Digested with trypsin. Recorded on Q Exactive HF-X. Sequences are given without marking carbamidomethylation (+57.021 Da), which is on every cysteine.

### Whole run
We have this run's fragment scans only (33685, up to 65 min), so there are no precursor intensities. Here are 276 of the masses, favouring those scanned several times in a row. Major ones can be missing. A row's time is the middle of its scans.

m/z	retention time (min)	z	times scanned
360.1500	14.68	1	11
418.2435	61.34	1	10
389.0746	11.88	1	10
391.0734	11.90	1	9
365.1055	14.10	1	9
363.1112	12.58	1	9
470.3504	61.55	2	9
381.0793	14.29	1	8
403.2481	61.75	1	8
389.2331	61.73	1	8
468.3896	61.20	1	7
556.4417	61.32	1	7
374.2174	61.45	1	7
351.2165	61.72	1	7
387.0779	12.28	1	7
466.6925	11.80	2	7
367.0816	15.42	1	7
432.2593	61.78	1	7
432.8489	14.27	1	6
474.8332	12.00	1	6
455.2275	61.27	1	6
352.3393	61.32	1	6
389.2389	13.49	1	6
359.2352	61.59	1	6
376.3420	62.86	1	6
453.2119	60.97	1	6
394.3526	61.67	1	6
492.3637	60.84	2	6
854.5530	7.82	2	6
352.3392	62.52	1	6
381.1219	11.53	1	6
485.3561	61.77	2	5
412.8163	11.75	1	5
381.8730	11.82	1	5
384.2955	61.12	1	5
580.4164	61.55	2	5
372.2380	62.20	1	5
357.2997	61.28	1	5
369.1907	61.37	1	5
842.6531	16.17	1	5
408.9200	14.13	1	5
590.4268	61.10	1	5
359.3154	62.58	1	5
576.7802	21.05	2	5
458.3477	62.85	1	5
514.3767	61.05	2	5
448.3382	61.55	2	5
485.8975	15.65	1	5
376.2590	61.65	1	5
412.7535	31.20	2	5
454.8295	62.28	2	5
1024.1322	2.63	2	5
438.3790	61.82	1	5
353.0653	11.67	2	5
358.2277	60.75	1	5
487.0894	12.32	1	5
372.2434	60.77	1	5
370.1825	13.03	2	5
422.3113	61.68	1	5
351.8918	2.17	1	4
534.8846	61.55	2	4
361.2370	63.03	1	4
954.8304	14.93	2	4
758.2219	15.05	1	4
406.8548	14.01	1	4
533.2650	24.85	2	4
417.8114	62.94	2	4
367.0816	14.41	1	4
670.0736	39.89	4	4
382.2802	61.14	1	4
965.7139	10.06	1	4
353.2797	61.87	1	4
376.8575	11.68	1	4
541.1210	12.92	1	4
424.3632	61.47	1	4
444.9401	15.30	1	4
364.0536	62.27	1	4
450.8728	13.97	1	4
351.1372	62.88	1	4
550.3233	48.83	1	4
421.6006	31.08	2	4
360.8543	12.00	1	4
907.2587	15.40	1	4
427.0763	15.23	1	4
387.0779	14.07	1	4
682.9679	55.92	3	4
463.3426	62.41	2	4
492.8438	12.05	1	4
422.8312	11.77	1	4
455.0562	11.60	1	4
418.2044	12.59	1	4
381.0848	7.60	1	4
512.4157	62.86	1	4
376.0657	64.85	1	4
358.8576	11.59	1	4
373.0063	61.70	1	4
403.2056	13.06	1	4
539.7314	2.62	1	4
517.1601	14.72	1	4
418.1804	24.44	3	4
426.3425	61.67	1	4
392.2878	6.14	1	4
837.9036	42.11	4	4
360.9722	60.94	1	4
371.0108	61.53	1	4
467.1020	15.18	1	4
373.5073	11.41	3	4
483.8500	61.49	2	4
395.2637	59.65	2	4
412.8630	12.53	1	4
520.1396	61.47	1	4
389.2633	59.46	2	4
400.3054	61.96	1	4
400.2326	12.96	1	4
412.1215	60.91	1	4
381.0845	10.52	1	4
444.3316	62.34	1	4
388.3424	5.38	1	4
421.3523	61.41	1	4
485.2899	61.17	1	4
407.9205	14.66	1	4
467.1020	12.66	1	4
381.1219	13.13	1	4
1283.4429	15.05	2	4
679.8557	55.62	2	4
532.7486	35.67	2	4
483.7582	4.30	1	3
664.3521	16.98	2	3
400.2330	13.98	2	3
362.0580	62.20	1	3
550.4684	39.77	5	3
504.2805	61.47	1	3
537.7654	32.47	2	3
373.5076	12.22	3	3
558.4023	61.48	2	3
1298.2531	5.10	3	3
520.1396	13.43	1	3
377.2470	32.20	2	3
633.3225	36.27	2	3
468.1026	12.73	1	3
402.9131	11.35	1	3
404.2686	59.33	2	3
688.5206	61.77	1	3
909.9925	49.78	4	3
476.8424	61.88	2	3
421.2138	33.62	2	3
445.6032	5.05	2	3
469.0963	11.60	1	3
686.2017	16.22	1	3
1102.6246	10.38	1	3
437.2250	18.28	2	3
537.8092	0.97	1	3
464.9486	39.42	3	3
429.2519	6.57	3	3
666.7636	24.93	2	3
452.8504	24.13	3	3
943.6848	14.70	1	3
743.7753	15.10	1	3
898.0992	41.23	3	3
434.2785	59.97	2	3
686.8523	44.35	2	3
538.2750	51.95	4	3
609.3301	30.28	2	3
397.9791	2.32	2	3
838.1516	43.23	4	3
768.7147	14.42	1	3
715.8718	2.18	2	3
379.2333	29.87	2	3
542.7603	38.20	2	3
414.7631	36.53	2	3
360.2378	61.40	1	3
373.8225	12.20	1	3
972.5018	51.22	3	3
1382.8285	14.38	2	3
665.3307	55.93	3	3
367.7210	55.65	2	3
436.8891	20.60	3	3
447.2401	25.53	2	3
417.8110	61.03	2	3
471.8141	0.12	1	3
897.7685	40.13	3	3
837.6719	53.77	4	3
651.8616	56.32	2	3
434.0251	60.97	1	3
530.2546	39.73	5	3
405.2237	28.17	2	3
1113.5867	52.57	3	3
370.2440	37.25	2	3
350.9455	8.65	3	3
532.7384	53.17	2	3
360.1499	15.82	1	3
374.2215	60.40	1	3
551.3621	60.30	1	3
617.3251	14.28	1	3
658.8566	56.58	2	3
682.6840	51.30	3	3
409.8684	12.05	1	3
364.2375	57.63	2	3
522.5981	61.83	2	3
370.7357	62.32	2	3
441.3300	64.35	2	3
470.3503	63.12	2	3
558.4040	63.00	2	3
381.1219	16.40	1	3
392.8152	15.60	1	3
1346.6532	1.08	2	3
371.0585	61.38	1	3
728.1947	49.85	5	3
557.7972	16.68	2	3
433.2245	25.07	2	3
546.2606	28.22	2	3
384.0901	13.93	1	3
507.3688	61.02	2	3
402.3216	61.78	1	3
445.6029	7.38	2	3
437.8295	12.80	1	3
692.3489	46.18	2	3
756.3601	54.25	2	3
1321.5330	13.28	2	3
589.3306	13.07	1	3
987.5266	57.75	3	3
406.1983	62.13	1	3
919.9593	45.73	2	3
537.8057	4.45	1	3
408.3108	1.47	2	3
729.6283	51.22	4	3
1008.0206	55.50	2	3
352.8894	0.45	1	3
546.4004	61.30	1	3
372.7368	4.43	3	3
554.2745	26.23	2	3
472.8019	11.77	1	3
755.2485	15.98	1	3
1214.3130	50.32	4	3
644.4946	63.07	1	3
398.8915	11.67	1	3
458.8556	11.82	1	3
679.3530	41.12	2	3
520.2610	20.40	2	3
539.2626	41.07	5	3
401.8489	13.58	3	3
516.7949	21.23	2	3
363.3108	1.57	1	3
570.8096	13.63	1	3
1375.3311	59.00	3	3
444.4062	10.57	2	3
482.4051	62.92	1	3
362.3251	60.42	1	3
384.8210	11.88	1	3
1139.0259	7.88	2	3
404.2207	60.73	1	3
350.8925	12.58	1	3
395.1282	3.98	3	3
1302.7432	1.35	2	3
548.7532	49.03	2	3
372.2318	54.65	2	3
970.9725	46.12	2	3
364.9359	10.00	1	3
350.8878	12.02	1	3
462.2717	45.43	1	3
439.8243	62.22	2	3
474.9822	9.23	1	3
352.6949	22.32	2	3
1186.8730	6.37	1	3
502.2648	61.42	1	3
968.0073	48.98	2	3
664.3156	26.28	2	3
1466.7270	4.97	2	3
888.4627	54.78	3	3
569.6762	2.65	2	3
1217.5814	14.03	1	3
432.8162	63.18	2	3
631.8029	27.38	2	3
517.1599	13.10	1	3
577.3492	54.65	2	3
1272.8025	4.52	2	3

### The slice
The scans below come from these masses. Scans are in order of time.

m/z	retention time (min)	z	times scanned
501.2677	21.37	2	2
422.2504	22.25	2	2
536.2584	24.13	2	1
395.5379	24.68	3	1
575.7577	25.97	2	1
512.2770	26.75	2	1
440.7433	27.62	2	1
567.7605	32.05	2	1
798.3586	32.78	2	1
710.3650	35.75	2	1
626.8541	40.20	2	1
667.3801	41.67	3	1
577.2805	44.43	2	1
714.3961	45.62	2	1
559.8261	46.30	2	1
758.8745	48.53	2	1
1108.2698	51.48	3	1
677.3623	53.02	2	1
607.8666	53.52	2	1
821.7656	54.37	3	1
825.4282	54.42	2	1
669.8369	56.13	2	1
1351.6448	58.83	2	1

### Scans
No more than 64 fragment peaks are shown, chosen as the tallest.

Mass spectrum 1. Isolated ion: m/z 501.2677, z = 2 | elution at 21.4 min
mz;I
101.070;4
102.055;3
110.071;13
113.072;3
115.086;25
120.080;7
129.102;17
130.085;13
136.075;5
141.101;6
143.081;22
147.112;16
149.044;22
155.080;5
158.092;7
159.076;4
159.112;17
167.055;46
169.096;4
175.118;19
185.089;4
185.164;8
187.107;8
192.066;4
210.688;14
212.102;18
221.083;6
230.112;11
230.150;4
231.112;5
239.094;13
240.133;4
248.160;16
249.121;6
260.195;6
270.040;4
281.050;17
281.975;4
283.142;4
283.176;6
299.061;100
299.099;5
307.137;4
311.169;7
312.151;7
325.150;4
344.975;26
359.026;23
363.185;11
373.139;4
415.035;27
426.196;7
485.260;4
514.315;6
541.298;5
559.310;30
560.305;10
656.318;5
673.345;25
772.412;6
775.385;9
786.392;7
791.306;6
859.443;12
Leading candidate: AASVNPVDTK
Certainty: firm, 99%
Ion assignments: 115.086 [a2], 129.102 [y1-H2O], 130.085 [y1-NH3], 143.081 [b2], 147.112 [y1], 212.102 [b3-H2O], 230.112 [b3], 230.150 [y2-H2O], 248.160 [y2], 311.169 [b4-H2O], 312.151 [internal PVD], 363.185 [y3], 426.196 [b5-NH3], 541.298 [y5-H2O], 559.310 [y5], 656.318 [y6-NH3], 673.345 [y6], 772.412 [y7], 859.443 [y8]

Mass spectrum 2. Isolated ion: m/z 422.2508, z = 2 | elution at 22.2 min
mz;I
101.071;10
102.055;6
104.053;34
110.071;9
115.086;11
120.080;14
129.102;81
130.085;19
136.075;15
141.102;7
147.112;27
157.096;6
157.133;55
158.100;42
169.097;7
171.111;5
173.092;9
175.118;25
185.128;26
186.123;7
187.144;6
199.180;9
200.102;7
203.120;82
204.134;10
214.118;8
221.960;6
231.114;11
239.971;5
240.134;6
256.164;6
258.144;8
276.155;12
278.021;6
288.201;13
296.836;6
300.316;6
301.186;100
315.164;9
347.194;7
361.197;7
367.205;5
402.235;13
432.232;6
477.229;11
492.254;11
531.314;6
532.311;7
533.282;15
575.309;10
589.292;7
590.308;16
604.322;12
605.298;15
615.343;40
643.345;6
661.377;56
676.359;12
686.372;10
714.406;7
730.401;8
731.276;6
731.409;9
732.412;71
Leading candidate: LAQALAEK
Certainty: firm, 98%
Ion assignments: 101.071 [immonium Q], 102.055 [immonium E], 129.102 [y1-H2O], 130.085 [y1-NH3], 147.112 [y1], 157.133 [a2], 185.128 [b2], 258.144 [y2-H2O], 276.155 [y2], 347.194 [y3], 531.314 [y5], 730.401 [y7]

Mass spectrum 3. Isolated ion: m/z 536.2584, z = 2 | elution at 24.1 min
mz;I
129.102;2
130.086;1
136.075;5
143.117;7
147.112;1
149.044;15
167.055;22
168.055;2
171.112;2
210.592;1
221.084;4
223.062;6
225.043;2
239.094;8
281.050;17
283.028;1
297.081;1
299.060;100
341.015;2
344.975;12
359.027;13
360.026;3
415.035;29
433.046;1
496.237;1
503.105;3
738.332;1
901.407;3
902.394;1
Leading candidate: AVYNQAYDK
Certainty: good, 90%
Ion assignments: 129.102 [y1-H2O], 130.086 [y1-NH3], 136.075 [immonium Y], 143.117 [a2], 147.112 [y1], 171.112 [b2], 496.237 [y4], 738.332 [y6], 901.407 [y7]

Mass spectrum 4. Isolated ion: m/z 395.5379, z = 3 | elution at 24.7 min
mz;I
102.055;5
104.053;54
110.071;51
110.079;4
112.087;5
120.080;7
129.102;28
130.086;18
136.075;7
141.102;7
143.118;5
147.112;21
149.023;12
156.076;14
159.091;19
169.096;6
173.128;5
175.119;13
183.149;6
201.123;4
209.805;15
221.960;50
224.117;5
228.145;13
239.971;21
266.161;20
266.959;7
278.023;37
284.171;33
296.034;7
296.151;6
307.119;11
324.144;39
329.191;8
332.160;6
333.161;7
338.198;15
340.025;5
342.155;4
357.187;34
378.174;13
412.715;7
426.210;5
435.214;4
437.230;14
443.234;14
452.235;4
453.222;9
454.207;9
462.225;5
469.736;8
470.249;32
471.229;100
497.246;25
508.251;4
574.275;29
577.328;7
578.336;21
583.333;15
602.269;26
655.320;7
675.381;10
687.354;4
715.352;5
Leading candidate: RAENMLWHK
Certainty: firm, 99%
Ion assignments: 102.055 [immonium E], 104.053 [immonium M], 110.071 [immonium H], 112.087 [immonium R-NH3], 129.102 [y1-H2O], 130.086 [y1-NH3], 147.112 [y1], 159.091 [immonium W], 228.145 [b2], 266.161 [y2-H2O], 284.171 [y2], 296.151 [internal WH-CO], 324.144 [internal WH], 329.191 [a3], 357.187 [b3], 437.230 [internal LWH], 443.234 [a4], 453.222 [b4-H2O], 454.207 [b4-NH3], 470.249 [y3], 471.229 [b4], 574.275 [a5], 583.333 [y4], 602.269 [b5], 687.354 [a6], 715.352 [b6]

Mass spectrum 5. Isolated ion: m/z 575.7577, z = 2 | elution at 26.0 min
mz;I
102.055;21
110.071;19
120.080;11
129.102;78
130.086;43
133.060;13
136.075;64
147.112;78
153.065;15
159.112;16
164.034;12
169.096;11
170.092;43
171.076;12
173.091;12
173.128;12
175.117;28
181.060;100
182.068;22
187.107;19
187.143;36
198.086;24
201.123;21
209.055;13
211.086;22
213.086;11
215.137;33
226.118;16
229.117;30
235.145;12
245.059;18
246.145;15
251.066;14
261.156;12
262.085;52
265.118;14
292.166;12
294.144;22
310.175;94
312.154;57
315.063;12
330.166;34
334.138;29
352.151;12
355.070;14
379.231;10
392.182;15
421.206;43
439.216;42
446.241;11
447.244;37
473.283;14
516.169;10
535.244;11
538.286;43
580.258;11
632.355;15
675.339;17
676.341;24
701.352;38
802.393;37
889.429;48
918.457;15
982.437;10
Leading candidate: NM(ox)STYVEYK
Certainty: firm, 99%
Ion assignments: 102.055 [immonium E], 129.102 [y1-H2O], 130.086 [y1-NH3], 136.075 [immonium Y], 147.112 [y1], 198.086 [b2-CH4SO], 245.059 [b2-NH3], 262.085 [b2], 292.166 [y2-H2O], 310.175 [y2], 334.138 [internal STY-H2O], 352.151 [internal STY], 392.182 [internal YVE], 421.206 [y3-H2O], 439.216 [y3], 538.286 [y4], 701.352 [y5], 802.393 [y6], 889.429 [y7]

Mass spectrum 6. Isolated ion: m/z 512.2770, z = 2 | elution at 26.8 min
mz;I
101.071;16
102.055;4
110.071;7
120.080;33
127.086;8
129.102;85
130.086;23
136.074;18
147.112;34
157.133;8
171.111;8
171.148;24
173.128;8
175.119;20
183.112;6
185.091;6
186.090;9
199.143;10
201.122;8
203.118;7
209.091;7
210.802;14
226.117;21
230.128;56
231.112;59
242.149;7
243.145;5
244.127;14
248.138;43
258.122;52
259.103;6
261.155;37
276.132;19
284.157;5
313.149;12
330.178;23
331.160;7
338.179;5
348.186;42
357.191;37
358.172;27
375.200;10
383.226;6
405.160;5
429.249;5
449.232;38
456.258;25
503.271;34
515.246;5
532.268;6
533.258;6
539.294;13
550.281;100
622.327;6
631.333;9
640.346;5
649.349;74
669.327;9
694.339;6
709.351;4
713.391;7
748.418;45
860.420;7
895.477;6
Leading candidate: QFVVTTSNK
Certainty: firm, 99%
Ion assignments: 101.071 [a1], 120.080 [immonium F], 129.102 [y1-H2O], 130.086 [y1-NH3], 147.112 [y1], 171.148 [internal VV-CO], 173.128 [internal VT-CO], 183.112 [internal VT-H2O], 199.143 [internal VV], 201.122 [internal VT], 243.145 [y2-H2O], 244.127 [y2-NH3], 248.138 [a2], 258.122 [b2-H2O], 259.103 [b2-NH3], 261.155 [y2], 276.132 [b2], 330.178 [y3-H2O], 331.160 [y3-NH3], 348.186 [y3], 357.191 [b3-H2O], 358.172 [b3-NH3], 375.200 [b3], 449.232 [y4], 456.258 [b4-H2O], 503.271 [precursor-H2O²⁺], 532.268 [y5-H2O], 533.258 [y5-NH3], 550.281 [y5], 631.333 [y6-H2O], 649.349 [y6], 748.418 [y7], 860.420 [b8-NH3], 895.477 [y8]

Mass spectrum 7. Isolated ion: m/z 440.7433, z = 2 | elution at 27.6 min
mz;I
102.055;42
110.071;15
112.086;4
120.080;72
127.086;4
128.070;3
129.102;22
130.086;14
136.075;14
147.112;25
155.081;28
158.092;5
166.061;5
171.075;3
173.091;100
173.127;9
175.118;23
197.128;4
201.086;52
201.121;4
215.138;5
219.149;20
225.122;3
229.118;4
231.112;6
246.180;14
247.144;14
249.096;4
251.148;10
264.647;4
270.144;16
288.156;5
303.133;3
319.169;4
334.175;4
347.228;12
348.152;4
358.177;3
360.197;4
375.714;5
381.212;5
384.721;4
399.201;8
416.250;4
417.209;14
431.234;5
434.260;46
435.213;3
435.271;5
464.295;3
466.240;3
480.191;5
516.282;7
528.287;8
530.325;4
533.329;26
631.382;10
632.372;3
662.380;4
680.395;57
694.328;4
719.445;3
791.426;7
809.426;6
Leading candidate: AQ(deam)FVSTVK
Certainty: firm, 99%
Ion assignments: 120.080 [immonium F], 129.102 [y1-H2O], 130.086 [y1-NH3], 147.112 [y1], 173.091 [a2], 173.127 [internal TV-CO], 201.086 [b2], 201.121 [internal TV], 219.149 [internal FV-CO], 246.180 [y2], 247.144 [internal FV], 270.144 [internal VST-H2O], 288.156 [internal VST], 334.175 [internal FVS], 347.228 [y3], 348.152 [b3], 416.250 [y4-H2O], 434.260 [y4], 533.329 [y5], 662.380 [y6-H2O], 680.395 [y6], 791.426 [y7-H2O]

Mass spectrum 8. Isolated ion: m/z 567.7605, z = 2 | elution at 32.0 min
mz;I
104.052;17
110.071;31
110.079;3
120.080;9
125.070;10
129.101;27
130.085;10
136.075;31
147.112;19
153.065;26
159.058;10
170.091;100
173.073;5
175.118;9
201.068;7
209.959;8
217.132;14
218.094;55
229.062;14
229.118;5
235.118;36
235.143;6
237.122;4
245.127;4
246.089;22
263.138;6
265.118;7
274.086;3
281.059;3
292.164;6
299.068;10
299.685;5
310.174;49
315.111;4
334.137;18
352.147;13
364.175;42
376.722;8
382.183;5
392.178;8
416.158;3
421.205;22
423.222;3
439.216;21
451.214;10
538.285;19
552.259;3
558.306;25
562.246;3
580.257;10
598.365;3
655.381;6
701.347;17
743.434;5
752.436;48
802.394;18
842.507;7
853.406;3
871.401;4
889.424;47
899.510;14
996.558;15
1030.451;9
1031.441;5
Relative to scan 5, this peptide measures about 15.99 Da lighter. The peaks in common include that scan's y1, y2, y3, y4, y5, y6 and y7. Shifted by that mass: that scan's b2 to 246.089.
Leading candidate: NMSTYVEYK
Certainty: firm, 99%
Ion assignments: 104.052 [immonium M], 129.101 [y1-H2O], 130.085 [y1-NH3], 136.075 [immonium Y], 147.112 [y1], 218.094 [a2], 229.062 [b2-NH3], 246.089 [b2], 292.164 [y2-H2O], 310.174 [y2], 315.111 [b3-H2O], 334.137 [internal STY-H2O], 352.147 [internal STY], 392.178 [internal YVE], 416.158 [b4-H2O], 421.205 [y3-H2O], 439.216 [y3], 451.214 [internal STYV], 538.285 [y4], 701.347 [y5], 802.394 [y6], 889.424 [y7]
Probable co-eluting peptide: HPFPGPGLGVR/2 at m/z 567.32, with 175.118 [y1], 235.118 [b2], 382.183 [b3], 598.365 [y6], 655.381 [y7], 752.436 [y8], 899.510 [y9], 996.558 [y10]

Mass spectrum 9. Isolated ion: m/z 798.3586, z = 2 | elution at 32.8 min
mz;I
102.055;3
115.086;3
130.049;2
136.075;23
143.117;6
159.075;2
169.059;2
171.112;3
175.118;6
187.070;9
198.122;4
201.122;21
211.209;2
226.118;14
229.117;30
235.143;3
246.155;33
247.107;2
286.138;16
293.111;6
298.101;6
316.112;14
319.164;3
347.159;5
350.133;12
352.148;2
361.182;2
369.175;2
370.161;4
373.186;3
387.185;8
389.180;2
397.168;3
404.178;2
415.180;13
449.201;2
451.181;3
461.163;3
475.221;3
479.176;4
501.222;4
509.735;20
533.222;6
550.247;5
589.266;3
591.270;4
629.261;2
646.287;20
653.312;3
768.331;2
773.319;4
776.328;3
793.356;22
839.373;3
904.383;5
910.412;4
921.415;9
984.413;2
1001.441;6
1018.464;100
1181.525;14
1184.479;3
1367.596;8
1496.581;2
Leading candidate: VEGEYPQFGNNDAR
Certainty: firm, 99%
Ion assignments: 102.055 [immonium E], 136.075 [immonium Y], 159.075 [internal EG-CO], 169.059 [internal EG-H2O], 175.118 [y1], 187.070 [internal EG], 198.122 [internal PQ-CO], 201.122 [a2], 226.118 [internal PQ], 229.117 [b2], 246.155 [y2], 286.138 [b3], 293.111 [internal EY], 298.101 [internal EGE-H2O], 316.112 [internal EGE], 350.133 [internal GEY], 361.182 [y3], 373.186 [internal PQF], 387.185 [a4], 389.180 [internal YPQ], 397.168 [b4-H2O], 415.180 [b4], 475.221 [y4], 479.176 [internal EGEY], 501.222 [y9-NH3²⁺], 509.735 [y9²⁺], 589.266 [y5], 591.270 [y10²⁺], 629.261 [y6-NH3], 646.287 [y6], 776.328 [y7-NH3], 793.356 [y7], 904.383 [y8-NH3], 921.415 [y8], 1001.441 [y9-NH3], 1018.464 [y9], 1181.525 [y10], 1367.596 [y12]

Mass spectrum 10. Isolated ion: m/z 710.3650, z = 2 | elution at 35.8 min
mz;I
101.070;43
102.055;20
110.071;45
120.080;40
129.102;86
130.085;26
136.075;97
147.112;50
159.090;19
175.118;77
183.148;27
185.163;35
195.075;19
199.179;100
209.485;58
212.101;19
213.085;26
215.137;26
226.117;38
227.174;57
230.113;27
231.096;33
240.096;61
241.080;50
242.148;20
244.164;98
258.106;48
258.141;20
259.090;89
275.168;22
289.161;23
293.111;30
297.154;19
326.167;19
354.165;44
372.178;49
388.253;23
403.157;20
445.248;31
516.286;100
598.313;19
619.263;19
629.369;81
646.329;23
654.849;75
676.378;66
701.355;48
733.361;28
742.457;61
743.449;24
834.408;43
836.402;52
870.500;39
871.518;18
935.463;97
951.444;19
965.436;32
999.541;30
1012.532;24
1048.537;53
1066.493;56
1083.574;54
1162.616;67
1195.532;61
Leading candidate: EELLTTSEELQK
Certainty: firm, 99%
Ion assignments: 101.070 [immonium Q], 102.055 [a1], 129.102 [y1-H2O], 130.085 [y1-NH3], 147.112 [y1], 231.096 [a2], 241.080 [b2-H2O], 258.141 [y2-NH3], 259.090 [b2], 275.168 [y2], 354.165 [b3-H2O], 372.178 [b3], 388.253 [y3], 646.329 [y5], 701.355 [precursor-H2O²⁺], 733.361 [y6], 834.408 [y7], 935.463 [y8], 1048.537 [y9]

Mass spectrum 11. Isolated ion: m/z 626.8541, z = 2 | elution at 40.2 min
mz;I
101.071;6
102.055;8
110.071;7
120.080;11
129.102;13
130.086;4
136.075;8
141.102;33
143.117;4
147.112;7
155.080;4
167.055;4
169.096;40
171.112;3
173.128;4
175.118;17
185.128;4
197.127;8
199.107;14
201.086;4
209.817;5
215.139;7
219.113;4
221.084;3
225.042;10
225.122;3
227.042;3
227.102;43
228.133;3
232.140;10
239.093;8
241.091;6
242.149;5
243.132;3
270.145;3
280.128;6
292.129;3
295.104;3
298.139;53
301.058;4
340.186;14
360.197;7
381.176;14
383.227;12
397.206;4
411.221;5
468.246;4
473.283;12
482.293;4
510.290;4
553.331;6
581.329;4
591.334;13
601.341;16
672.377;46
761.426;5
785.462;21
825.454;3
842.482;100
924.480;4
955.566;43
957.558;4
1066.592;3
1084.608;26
Leading candidate: APEIGLAQLQGR
Certainty: firm, 99%
Ion assignments: 101.071 [immonium Q], 102.055 [immonium E], 141.102 [a2], 143.117 [internal IG-CO], 169.096 [b2], 171.112 [internal IG], 175.118 [y1], 185.128 [internal LA], 199.107 [internal PE-CO], 215.139 [internal EI-CO], 225.122 [internal EI-H2O], 227.102 [internal PE], 232.140 [y2], 242.149 [internal QL], 243.132 [internal EI], 270.145 [a3], 280.128 [b3-H2O], 298.139 [b3], 340.186 [internal PEI], 360.197 [y3], 383.227 [a4], 397.206 [internal PEIG], 411.221 [b4], 468.246 [b5], 473.283 [y4], 510.290 [internal PEIGL], 553.331 [a6], 581.329 [b6], 591.334 [y11²⁺], 601.341 [y5], 672.377 [y6], 785.462 [y7], 825.454 [y8-NH3], 842.482 [y8], 955.566 [y9], 1066.592 [y10-H2O], 1084.608 [y10]

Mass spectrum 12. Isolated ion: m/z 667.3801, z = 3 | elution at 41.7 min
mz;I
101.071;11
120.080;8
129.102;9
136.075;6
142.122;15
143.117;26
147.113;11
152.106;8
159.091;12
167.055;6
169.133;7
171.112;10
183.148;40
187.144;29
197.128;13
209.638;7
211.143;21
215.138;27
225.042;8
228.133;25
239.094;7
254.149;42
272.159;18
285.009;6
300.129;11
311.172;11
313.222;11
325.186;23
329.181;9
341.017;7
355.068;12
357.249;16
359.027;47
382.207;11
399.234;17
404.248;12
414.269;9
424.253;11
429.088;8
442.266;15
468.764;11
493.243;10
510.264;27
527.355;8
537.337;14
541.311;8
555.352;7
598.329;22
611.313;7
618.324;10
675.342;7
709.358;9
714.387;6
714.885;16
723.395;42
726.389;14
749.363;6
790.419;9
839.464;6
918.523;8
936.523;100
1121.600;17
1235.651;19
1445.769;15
Leading candidate: LTGIGLPINGQPLQGHSGIK
Certainty: tentative, 50%
Close rivals: LTGLGLPINGQPLQGHSGIK (tentative, 50%)
Ion assignments (best match): 101.071 [immonium Q], 129.102 [y1-H2O], 143.117 [internal GI-CO], 147.113 [y1], 171.112 [internal GI], 183.148 [internal LP-CO], 187.144 [a2], 197.128 [b2-H2O], 211.143 [internal LP], 215.138 [b2], 228.133 [internal IN], 254.149 [b3-H2O], 272.159 [b3], 300.129 [internal NGQ], 325.186 [internal PIN], 329.181 [internal TGIG], 382.207 [internal PING], 404.248 [y4], 414.269 [a5], 424.253 [b5-H2O], 442.266 [b5], 468.764 [y9²⁺], 510.264 [internal PINGQ], 527.355 [a6], 537.337 [b6-H2O], 541.311 [y5], 555.352 [b6], 598.329 [y6], 618.324 [y12²⁺], 709.358 [y7-NH3], 714.387 [y14-H2O²⁺], 714.885 [y14-NH3²⁺], 723.395 [y14²⁺], 726.389 [y7], 790.419 [b16-NH3²⁺], 839.464 [y8], 918.523 [b10-H2O], 936.523 [y9], 1121.600 [y11], 1235.651 [y12], 1445.769 [y14]

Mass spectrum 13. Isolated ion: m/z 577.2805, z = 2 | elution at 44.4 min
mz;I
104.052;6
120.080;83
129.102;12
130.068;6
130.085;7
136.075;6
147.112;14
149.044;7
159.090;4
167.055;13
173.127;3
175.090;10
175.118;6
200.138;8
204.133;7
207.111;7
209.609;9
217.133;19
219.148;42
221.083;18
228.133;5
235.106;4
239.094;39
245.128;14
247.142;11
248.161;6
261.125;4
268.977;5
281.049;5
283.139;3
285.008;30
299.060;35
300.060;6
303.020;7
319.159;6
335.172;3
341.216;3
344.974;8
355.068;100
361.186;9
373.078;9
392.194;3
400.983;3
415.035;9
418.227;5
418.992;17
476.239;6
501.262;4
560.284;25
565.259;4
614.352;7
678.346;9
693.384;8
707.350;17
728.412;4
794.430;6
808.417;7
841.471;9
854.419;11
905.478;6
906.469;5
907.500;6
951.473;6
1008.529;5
Leading candidate: MAPFFPQGMK
Certainty: firm, 99%
Ion assignments: 104.052 [immonium M], 120.080 [immonium F], 129.102 [y1-H2O], 130.085 [y1-NH3], 147.112 [y1], 175.090 [a2], 261.125 [y2-NH3], 283.139 [internal PQG], 335.172 [y3], 392.194 [internal PFF], 476.239 [y8²⁺], 560.284 [y5], 707.350 [y6], 854.419 [y7], 951.473 [y8]
Probable co-eluting peptide: FVNILM(ox)VDGK/2 at m/z 576.31, with 204.133 [y2], 247.142 [b2], 319.159 [y3], 361.186 [b3], 418.227 [y4], 565.259 [y5], 678.346 [y6], 905.478 [y8]

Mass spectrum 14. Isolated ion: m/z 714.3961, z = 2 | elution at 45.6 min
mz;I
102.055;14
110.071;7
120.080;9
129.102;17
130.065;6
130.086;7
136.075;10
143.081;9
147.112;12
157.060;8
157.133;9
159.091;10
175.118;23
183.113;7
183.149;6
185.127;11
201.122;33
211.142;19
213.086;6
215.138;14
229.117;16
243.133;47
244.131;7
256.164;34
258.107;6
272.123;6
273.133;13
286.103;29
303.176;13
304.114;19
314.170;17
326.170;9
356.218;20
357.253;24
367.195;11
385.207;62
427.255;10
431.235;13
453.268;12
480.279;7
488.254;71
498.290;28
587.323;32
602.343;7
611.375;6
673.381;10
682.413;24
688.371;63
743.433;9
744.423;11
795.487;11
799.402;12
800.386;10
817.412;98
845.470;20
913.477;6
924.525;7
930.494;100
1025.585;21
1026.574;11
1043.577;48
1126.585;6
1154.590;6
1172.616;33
Leading candidate: AAIELLETVGQQR
Certainty: firm, 99%
Ion assignments: 102.055 [immonium E], 143.081 [b2], 157.133 [internal AI-CO], 175.118 [y1], 183.113 [internal TV-H2O], 185.127 [internal AI], 201.122 [internal TV], 215.138 [internal IE-CO], 243.133 [internal IE], 256.164 [b3], 303.176 [y2], 314.170 [internal AIE], 356.218 [internal IEL], 367.195 [b4-H2O], 385.207 [b4], 427.255 [internal AIEL], 431.235 [y3], 480.279 [b5-H2O], 488.254 [y4], 498.290 [b5], 587.323 [y5], 611.375 [b6], 688.371 [y6], 799.402 [y7-H2O], 800.386 [y7-NH3], 817.412 [y7], 913.477 [y8-NH3], 930.494 [y8], 1043.577 [y9], 1172.616 [y10]

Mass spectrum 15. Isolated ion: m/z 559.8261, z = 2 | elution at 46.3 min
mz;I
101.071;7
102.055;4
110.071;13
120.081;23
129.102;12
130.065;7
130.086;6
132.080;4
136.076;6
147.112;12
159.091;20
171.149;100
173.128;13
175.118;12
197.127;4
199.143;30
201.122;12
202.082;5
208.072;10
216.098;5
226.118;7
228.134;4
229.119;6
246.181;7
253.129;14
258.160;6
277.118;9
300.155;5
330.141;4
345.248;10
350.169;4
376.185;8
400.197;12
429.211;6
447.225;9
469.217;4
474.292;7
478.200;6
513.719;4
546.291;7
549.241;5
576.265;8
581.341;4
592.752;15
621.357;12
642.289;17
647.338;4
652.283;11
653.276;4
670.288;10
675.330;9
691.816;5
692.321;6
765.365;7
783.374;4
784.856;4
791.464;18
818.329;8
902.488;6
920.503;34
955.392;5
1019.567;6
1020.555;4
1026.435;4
Leading candidate: VVEGLFEVVK
Certainty: firm, 99%
Ion assignments: 102.055 [immonium E], 120.081 [immonium F], 129.102 [y1-H2O], 130.086 [y1-NH3], 147.112 [y1], 171.149 [a2], 199.143 [b2], 201.122 [internal VE-CO], 229.119 [internal VE], 246.181 [y2], 277.118 [internal FE], 300.155 [internal EGL], 345.248 [y3], 376.185 [internal FEV], 447.225 [internal EGLF], 474.292 [y4], 621.357 [y5], 791.464 [y7], 902.488 [y8-H2O], 920.503 [y8], 1019.567 [y9]

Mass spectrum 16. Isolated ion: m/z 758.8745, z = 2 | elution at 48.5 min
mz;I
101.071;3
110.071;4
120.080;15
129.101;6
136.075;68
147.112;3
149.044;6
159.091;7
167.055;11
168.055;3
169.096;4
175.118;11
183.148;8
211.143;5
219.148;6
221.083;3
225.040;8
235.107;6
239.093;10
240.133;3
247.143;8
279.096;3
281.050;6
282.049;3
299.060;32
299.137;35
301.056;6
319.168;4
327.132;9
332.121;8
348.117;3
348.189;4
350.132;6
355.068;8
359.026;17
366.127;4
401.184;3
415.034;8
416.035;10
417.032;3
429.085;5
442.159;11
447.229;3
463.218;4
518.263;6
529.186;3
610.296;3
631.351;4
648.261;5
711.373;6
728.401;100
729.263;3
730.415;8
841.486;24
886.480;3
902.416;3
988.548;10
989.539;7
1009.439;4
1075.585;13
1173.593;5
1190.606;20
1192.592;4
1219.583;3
Leading candidate: YYDSFLPLAQSGR
Certainty: firm, 99%
Ion assignments: 101.071 [immonium Q], 120.080 [immonium F], 136.075 [immonium Y], 175.118 [y1], 183.148 [internal LP-CO], 211.143 [internal LP], 235.107 [internal SF], 279.096 [internal YD], 299.137 [a2], 319.168 [y3], 327.132 [b2], 332.121 [internal DSF-H2O], 348.117 [internal YDS-H2O], 348.189 [internal SFL], 350.132 [internal DSF], 366.127 [internal YDS], 442.159 [b3], 447.229 [y4], 463.218 [internal DSFL], 518.263 [y5], 529.186 [b4], 631.351 [y6], 711.373 [y7-NH3], 728.401 [y7], 841.486 [y8], 988.548 [y9], 1075.585 [y10], 1173.593 [y11-NH3], 1190.606 [y11]

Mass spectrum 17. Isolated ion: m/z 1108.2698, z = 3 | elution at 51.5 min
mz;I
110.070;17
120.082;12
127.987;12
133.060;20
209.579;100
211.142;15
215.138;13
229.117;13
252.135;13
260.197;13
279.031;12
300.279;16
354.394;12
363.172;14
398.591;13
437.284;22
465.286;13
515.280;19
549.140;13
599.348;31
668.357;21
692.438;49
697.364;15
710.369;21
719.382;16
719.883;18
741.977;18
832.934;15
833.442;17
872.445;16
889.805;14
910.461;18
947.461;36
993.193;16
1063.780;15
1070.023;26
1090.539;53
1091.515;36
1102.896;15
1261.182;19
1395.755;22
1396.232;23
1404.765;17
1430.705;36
Leading candidate: unknown

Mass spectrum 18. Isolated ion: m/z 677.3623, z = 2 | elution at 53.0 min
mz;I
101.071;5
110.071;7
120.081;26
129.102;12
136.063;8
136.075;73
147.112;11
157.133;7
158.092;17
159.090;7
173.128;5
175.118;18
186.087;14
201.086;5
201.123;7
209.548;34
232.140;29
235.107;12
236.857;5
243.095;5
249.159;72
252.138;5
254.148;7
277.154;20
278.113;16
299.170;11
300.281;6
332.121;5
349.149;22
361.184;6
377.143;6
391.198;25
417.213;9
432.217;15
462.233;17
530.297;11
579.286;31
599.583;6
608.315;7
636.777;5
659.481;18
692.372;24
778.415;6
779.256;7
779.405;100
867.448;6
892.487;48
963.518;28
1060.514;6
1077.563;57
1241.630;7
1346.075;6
Leading candidate: LYNALSLFAEGR
Certainty: firm, 99%
Ion assignments: 120.081 [immonium F], 136.075 [immonium Y], 158.092 [y1-NH3], 173.128 [internal LS-CO], 175.118 [y1], 186.087 [internal NA], 201.086 [internal AE], 201.123 [internal LS], 232.140 [y2], 249.159 [a2], 277.154 [b2], 278.113 [internal YN], 299.170 [internal NAL], 349.149 [internal YNA], 361.184 [y3], 391.198 [b3], 432.217 [y4], 462.233 [b4], 579.286 [y5], 692.372 [y6], 779.405 [y7], 892.487 [y8], 963.518 [y9], 1077.563 [y10]

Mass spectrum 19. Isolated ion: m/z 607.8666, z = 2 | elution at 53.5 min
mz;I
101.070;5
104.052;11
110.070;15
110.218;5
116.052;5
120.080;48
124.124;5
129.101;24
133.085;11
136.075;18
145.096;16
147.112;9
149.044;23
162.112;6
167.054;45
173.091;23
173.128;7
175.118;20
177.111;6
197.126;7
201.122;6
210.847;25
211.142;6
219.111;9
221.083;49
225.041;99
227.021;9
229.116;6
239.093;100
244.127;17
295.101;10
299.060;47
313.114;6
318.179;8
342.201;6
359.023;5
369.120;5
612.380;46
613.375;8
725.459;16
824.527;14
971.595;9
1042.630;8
Leading candidate: TAAFVLPILNR
Certainty: firm, 99%
Ion assignments: 120.080 [immonium F], 145.096 [a2], 173.091 [b2], 175.118 [y1], 244.127 [b3], 318.179 [internal AFV], 612.380 [y5], 725.459 [y6], 824.527 [y7], 971.595 [y8], 1042.630 [y9]

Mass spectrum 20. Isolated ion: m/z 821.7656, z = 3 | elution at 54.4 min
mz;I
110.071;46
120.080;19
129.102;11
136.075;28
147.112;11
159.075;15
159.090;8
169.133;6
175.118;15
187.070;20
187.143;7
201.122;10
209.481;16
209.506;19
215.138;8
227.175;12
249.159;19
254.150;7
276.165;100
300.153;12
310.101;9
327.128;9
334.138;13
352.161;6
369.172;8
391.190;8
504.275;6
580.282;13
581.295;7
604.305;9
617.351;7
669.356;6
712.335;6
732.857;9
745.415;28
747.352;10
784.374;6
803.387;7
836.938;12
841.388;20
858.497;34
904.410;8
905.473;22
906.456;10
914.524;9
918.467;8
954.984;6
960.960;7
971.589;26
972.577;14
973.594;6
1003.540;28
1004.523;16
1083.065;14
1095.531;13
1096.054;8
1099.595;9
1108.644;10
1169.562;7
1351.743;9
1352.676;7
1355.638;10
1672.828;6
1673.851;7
Leading candidate: GEISAPVHSSFGWHLIQLLDTR
Certainty: firm, 99%
Ion assignments: 110.071 [immonium H], 120.080 [immonium F], 159.075 [a2], 159.090 [immonium W], 175.118 [y1], 187.070 [b2], 201.122 [internal IS], 227.175 [internal LI], 276.165 [y2], 300.153 [b3], 369.172 [b4-H2O], 391.190 [y3], 504.275 [y4], 617.351 [y5], 745.415 [y6], 803.387 [b15²⁺], 836.938 [y14²⁺], 858.497 [y7], 905.473 [y15²⁺], 971.589 [y8], 1003.540 [y17²⁺], 1108.644 [y9], 1169.562 [b12], 1351.743 [y11], 1355.638 [b13]

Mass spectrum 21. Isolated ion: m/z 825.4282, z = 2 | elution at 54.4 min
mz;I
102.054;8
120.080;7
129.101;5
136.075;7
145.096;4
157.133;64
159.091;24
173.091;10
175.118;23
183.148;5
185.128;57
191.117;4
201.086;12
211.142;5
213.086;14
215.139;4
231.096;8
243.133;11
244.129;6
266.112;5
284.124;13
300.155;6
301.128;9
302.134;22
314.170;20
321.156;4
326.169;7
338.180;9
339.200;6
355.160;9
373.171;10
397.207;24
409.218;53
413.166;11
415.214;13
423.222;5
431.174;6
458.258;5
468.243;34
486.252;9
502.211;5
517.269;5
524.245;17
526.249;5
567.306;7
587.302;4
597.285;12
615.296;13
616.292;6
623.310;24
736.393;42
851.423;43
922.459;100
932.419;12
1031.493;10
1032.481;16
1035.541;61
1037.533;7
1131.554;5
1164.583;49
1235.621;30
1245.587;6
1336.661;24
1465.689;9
Leading candidate: ALETAEIADIVDAYR
Certainty: good, 90%
Ion assignments: 102.054 [immonium E], 136.075 [immonium Y], 145.096 [internal TA-CO], 157.133 [a2], 173.091 [internal TA], 175.118 [y1], 185.128 [b2], 201.086 [internal AE], 213.086 [internal ET-H2O], 215.139 [internal LE-CO], 231.096 [internal ET], 243.133 [internal LE], 284.124 [internal ETA-H2O], 300.155 [internal IAD], 302.134 [internal ETA], 314.170 [b3], 321.156 [y2-NH3], 338.180 [y2], 397.207 [b4-H2O], 409.218 [y3], 415.214 [b4], 431.174 [internal ETAE], 458.258 [a5], 468.243 [b5-H2O], 486.252 [b5], 524.245 [y4], 587.302 [a6], 597.285 [b6-H2O], 615.296 [b6], 623.310 [y5], 736.393 [y6], 851.423 [y7], 922.459 [y8], 1035.541 [y9], 1164.583 [y10], 1235.621 [y11], 1336.661 [y12]

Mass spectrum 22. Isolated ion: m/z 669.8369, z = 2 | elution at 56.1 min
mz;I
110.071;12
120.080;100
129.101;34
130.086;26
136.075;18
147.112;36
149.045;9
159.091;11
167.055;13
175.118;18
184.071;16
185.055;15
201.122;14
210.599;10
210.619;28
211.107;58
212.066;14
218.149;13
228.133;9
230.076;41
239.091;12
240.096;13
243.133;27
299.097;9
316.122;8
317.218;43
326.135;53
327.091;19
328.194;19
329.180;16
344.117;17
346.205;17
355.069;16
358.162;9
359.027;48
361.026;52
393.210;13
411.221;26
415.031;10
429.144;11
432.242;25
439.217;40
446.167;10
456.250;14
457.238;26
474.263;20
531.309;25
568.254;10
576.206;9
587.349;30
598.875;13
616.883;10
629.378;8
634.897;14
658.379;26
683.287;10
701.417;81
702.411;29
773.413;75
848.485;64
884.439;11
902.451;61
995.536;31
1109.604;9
Leading candidate: NNDFFGLVDGLK
Certainty: good, 90%
Close rivals: NDNFFGLVDGLK (speculative, 5%)
Ion assignments (best match): 120.080 [immonium F], 129.101 [y1-H2O], 130.086 [y1-NH3], 147.112 [y1], 212.066 [b2-NH3], 316.122 [a3], 317.218 [y3], 327.091 [b3-NH3], 344.117 [b3], 432.242 [y4], 531.309 [y5], 701.417 [y7], 848.485 [y8], 995.536 [y9]

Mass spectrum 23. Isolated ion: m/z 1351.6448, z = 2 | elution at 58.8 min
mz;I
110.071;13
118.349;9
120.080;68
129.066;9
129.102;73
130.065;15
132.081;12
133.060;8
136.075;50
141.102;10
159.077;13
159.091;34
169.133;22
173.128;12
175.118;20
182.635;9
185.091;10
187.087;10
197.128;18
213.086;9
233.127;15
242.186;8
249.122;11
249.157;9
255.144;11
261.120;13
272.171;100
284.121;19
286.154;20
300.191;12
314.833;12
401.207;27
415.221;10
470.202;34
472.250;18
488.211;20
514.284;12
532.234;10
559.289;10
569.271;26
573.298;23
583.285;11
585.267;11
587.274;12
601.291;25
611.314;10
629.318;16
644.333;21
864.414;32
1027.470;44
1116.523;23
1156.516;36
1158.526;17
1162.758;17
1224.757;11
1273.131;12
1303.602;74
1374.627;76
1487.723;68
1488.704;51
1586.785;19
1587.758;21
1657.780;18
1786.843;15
Leading candidate: VWDSVLSEEAVLAFEYGYATAEPR
Certainty: good, 90%
Ion assignments: 120.080 [immonium F], 136.075 [immonium Y], 159.091 [immonium W], 175.118 [y1], 255.144 [y2-NH3], 272.171 [y2], 286.154 [b2], 300.191 [internal SVL], 401.207 [y3], 470.202 [b4-H2O], 472.250 [y4], 488.211 [b4], 559.289 [a5], 569.271 [b5-H2O], 573.298 [y5], 587.274 [b5], 644.333 [y6], 864.414 [y8], 1027.470 [y9], 1116.523 [b10], 1156.516 [y10], 1303.602 [y11], 1374.627 [y12], 1487.723 [y13], 1586.785 [y14], 1657.780 [b15-H2O], 1786.843 [y16]

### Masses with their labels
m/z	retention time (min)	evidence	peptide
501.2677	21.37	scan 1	AASVNPVDTK
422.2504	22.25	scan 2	LAQALAEK
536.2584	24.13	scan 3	AVYNQAYDK
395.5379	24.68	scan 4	RAENMLWHK
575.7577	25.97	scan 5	NM(ox)STYVEYK
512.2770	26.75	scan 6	QFVVTTSNK
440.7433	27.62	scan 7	AQ(deam)FVSTVK
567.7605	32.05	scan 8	NMSTYVEYK
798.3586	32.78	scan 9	VEGEYPQFGNNDAR
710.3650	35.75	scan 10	EELLTTSEELQK
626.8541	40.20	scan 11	APEIGLAQLQGR
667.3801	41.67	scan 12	LTGIGLPINGQPLQGHSGIK (I or L uncertain)
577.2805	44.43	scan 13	MAPFFPQGMK
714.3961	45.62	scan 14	AAIELLETVGQQR
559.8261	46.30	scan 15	VVEGLFEVVK
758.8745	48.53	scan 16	YYDSFLPLAQSGR
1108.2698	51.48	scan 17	unassigned
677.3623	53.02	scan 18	LYNALSLFAEGR
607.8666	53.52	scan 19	TAAFVLPILNR
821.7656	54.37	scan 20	GEISAPVHSSFGWHLIQLLDTR
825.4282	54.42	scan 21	ALETAEIADIVDAYR
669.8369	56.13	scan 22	NNDFFGLVDGLK
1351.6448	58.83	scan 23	VWDSVLSEEAVLAFEYGYATAEPR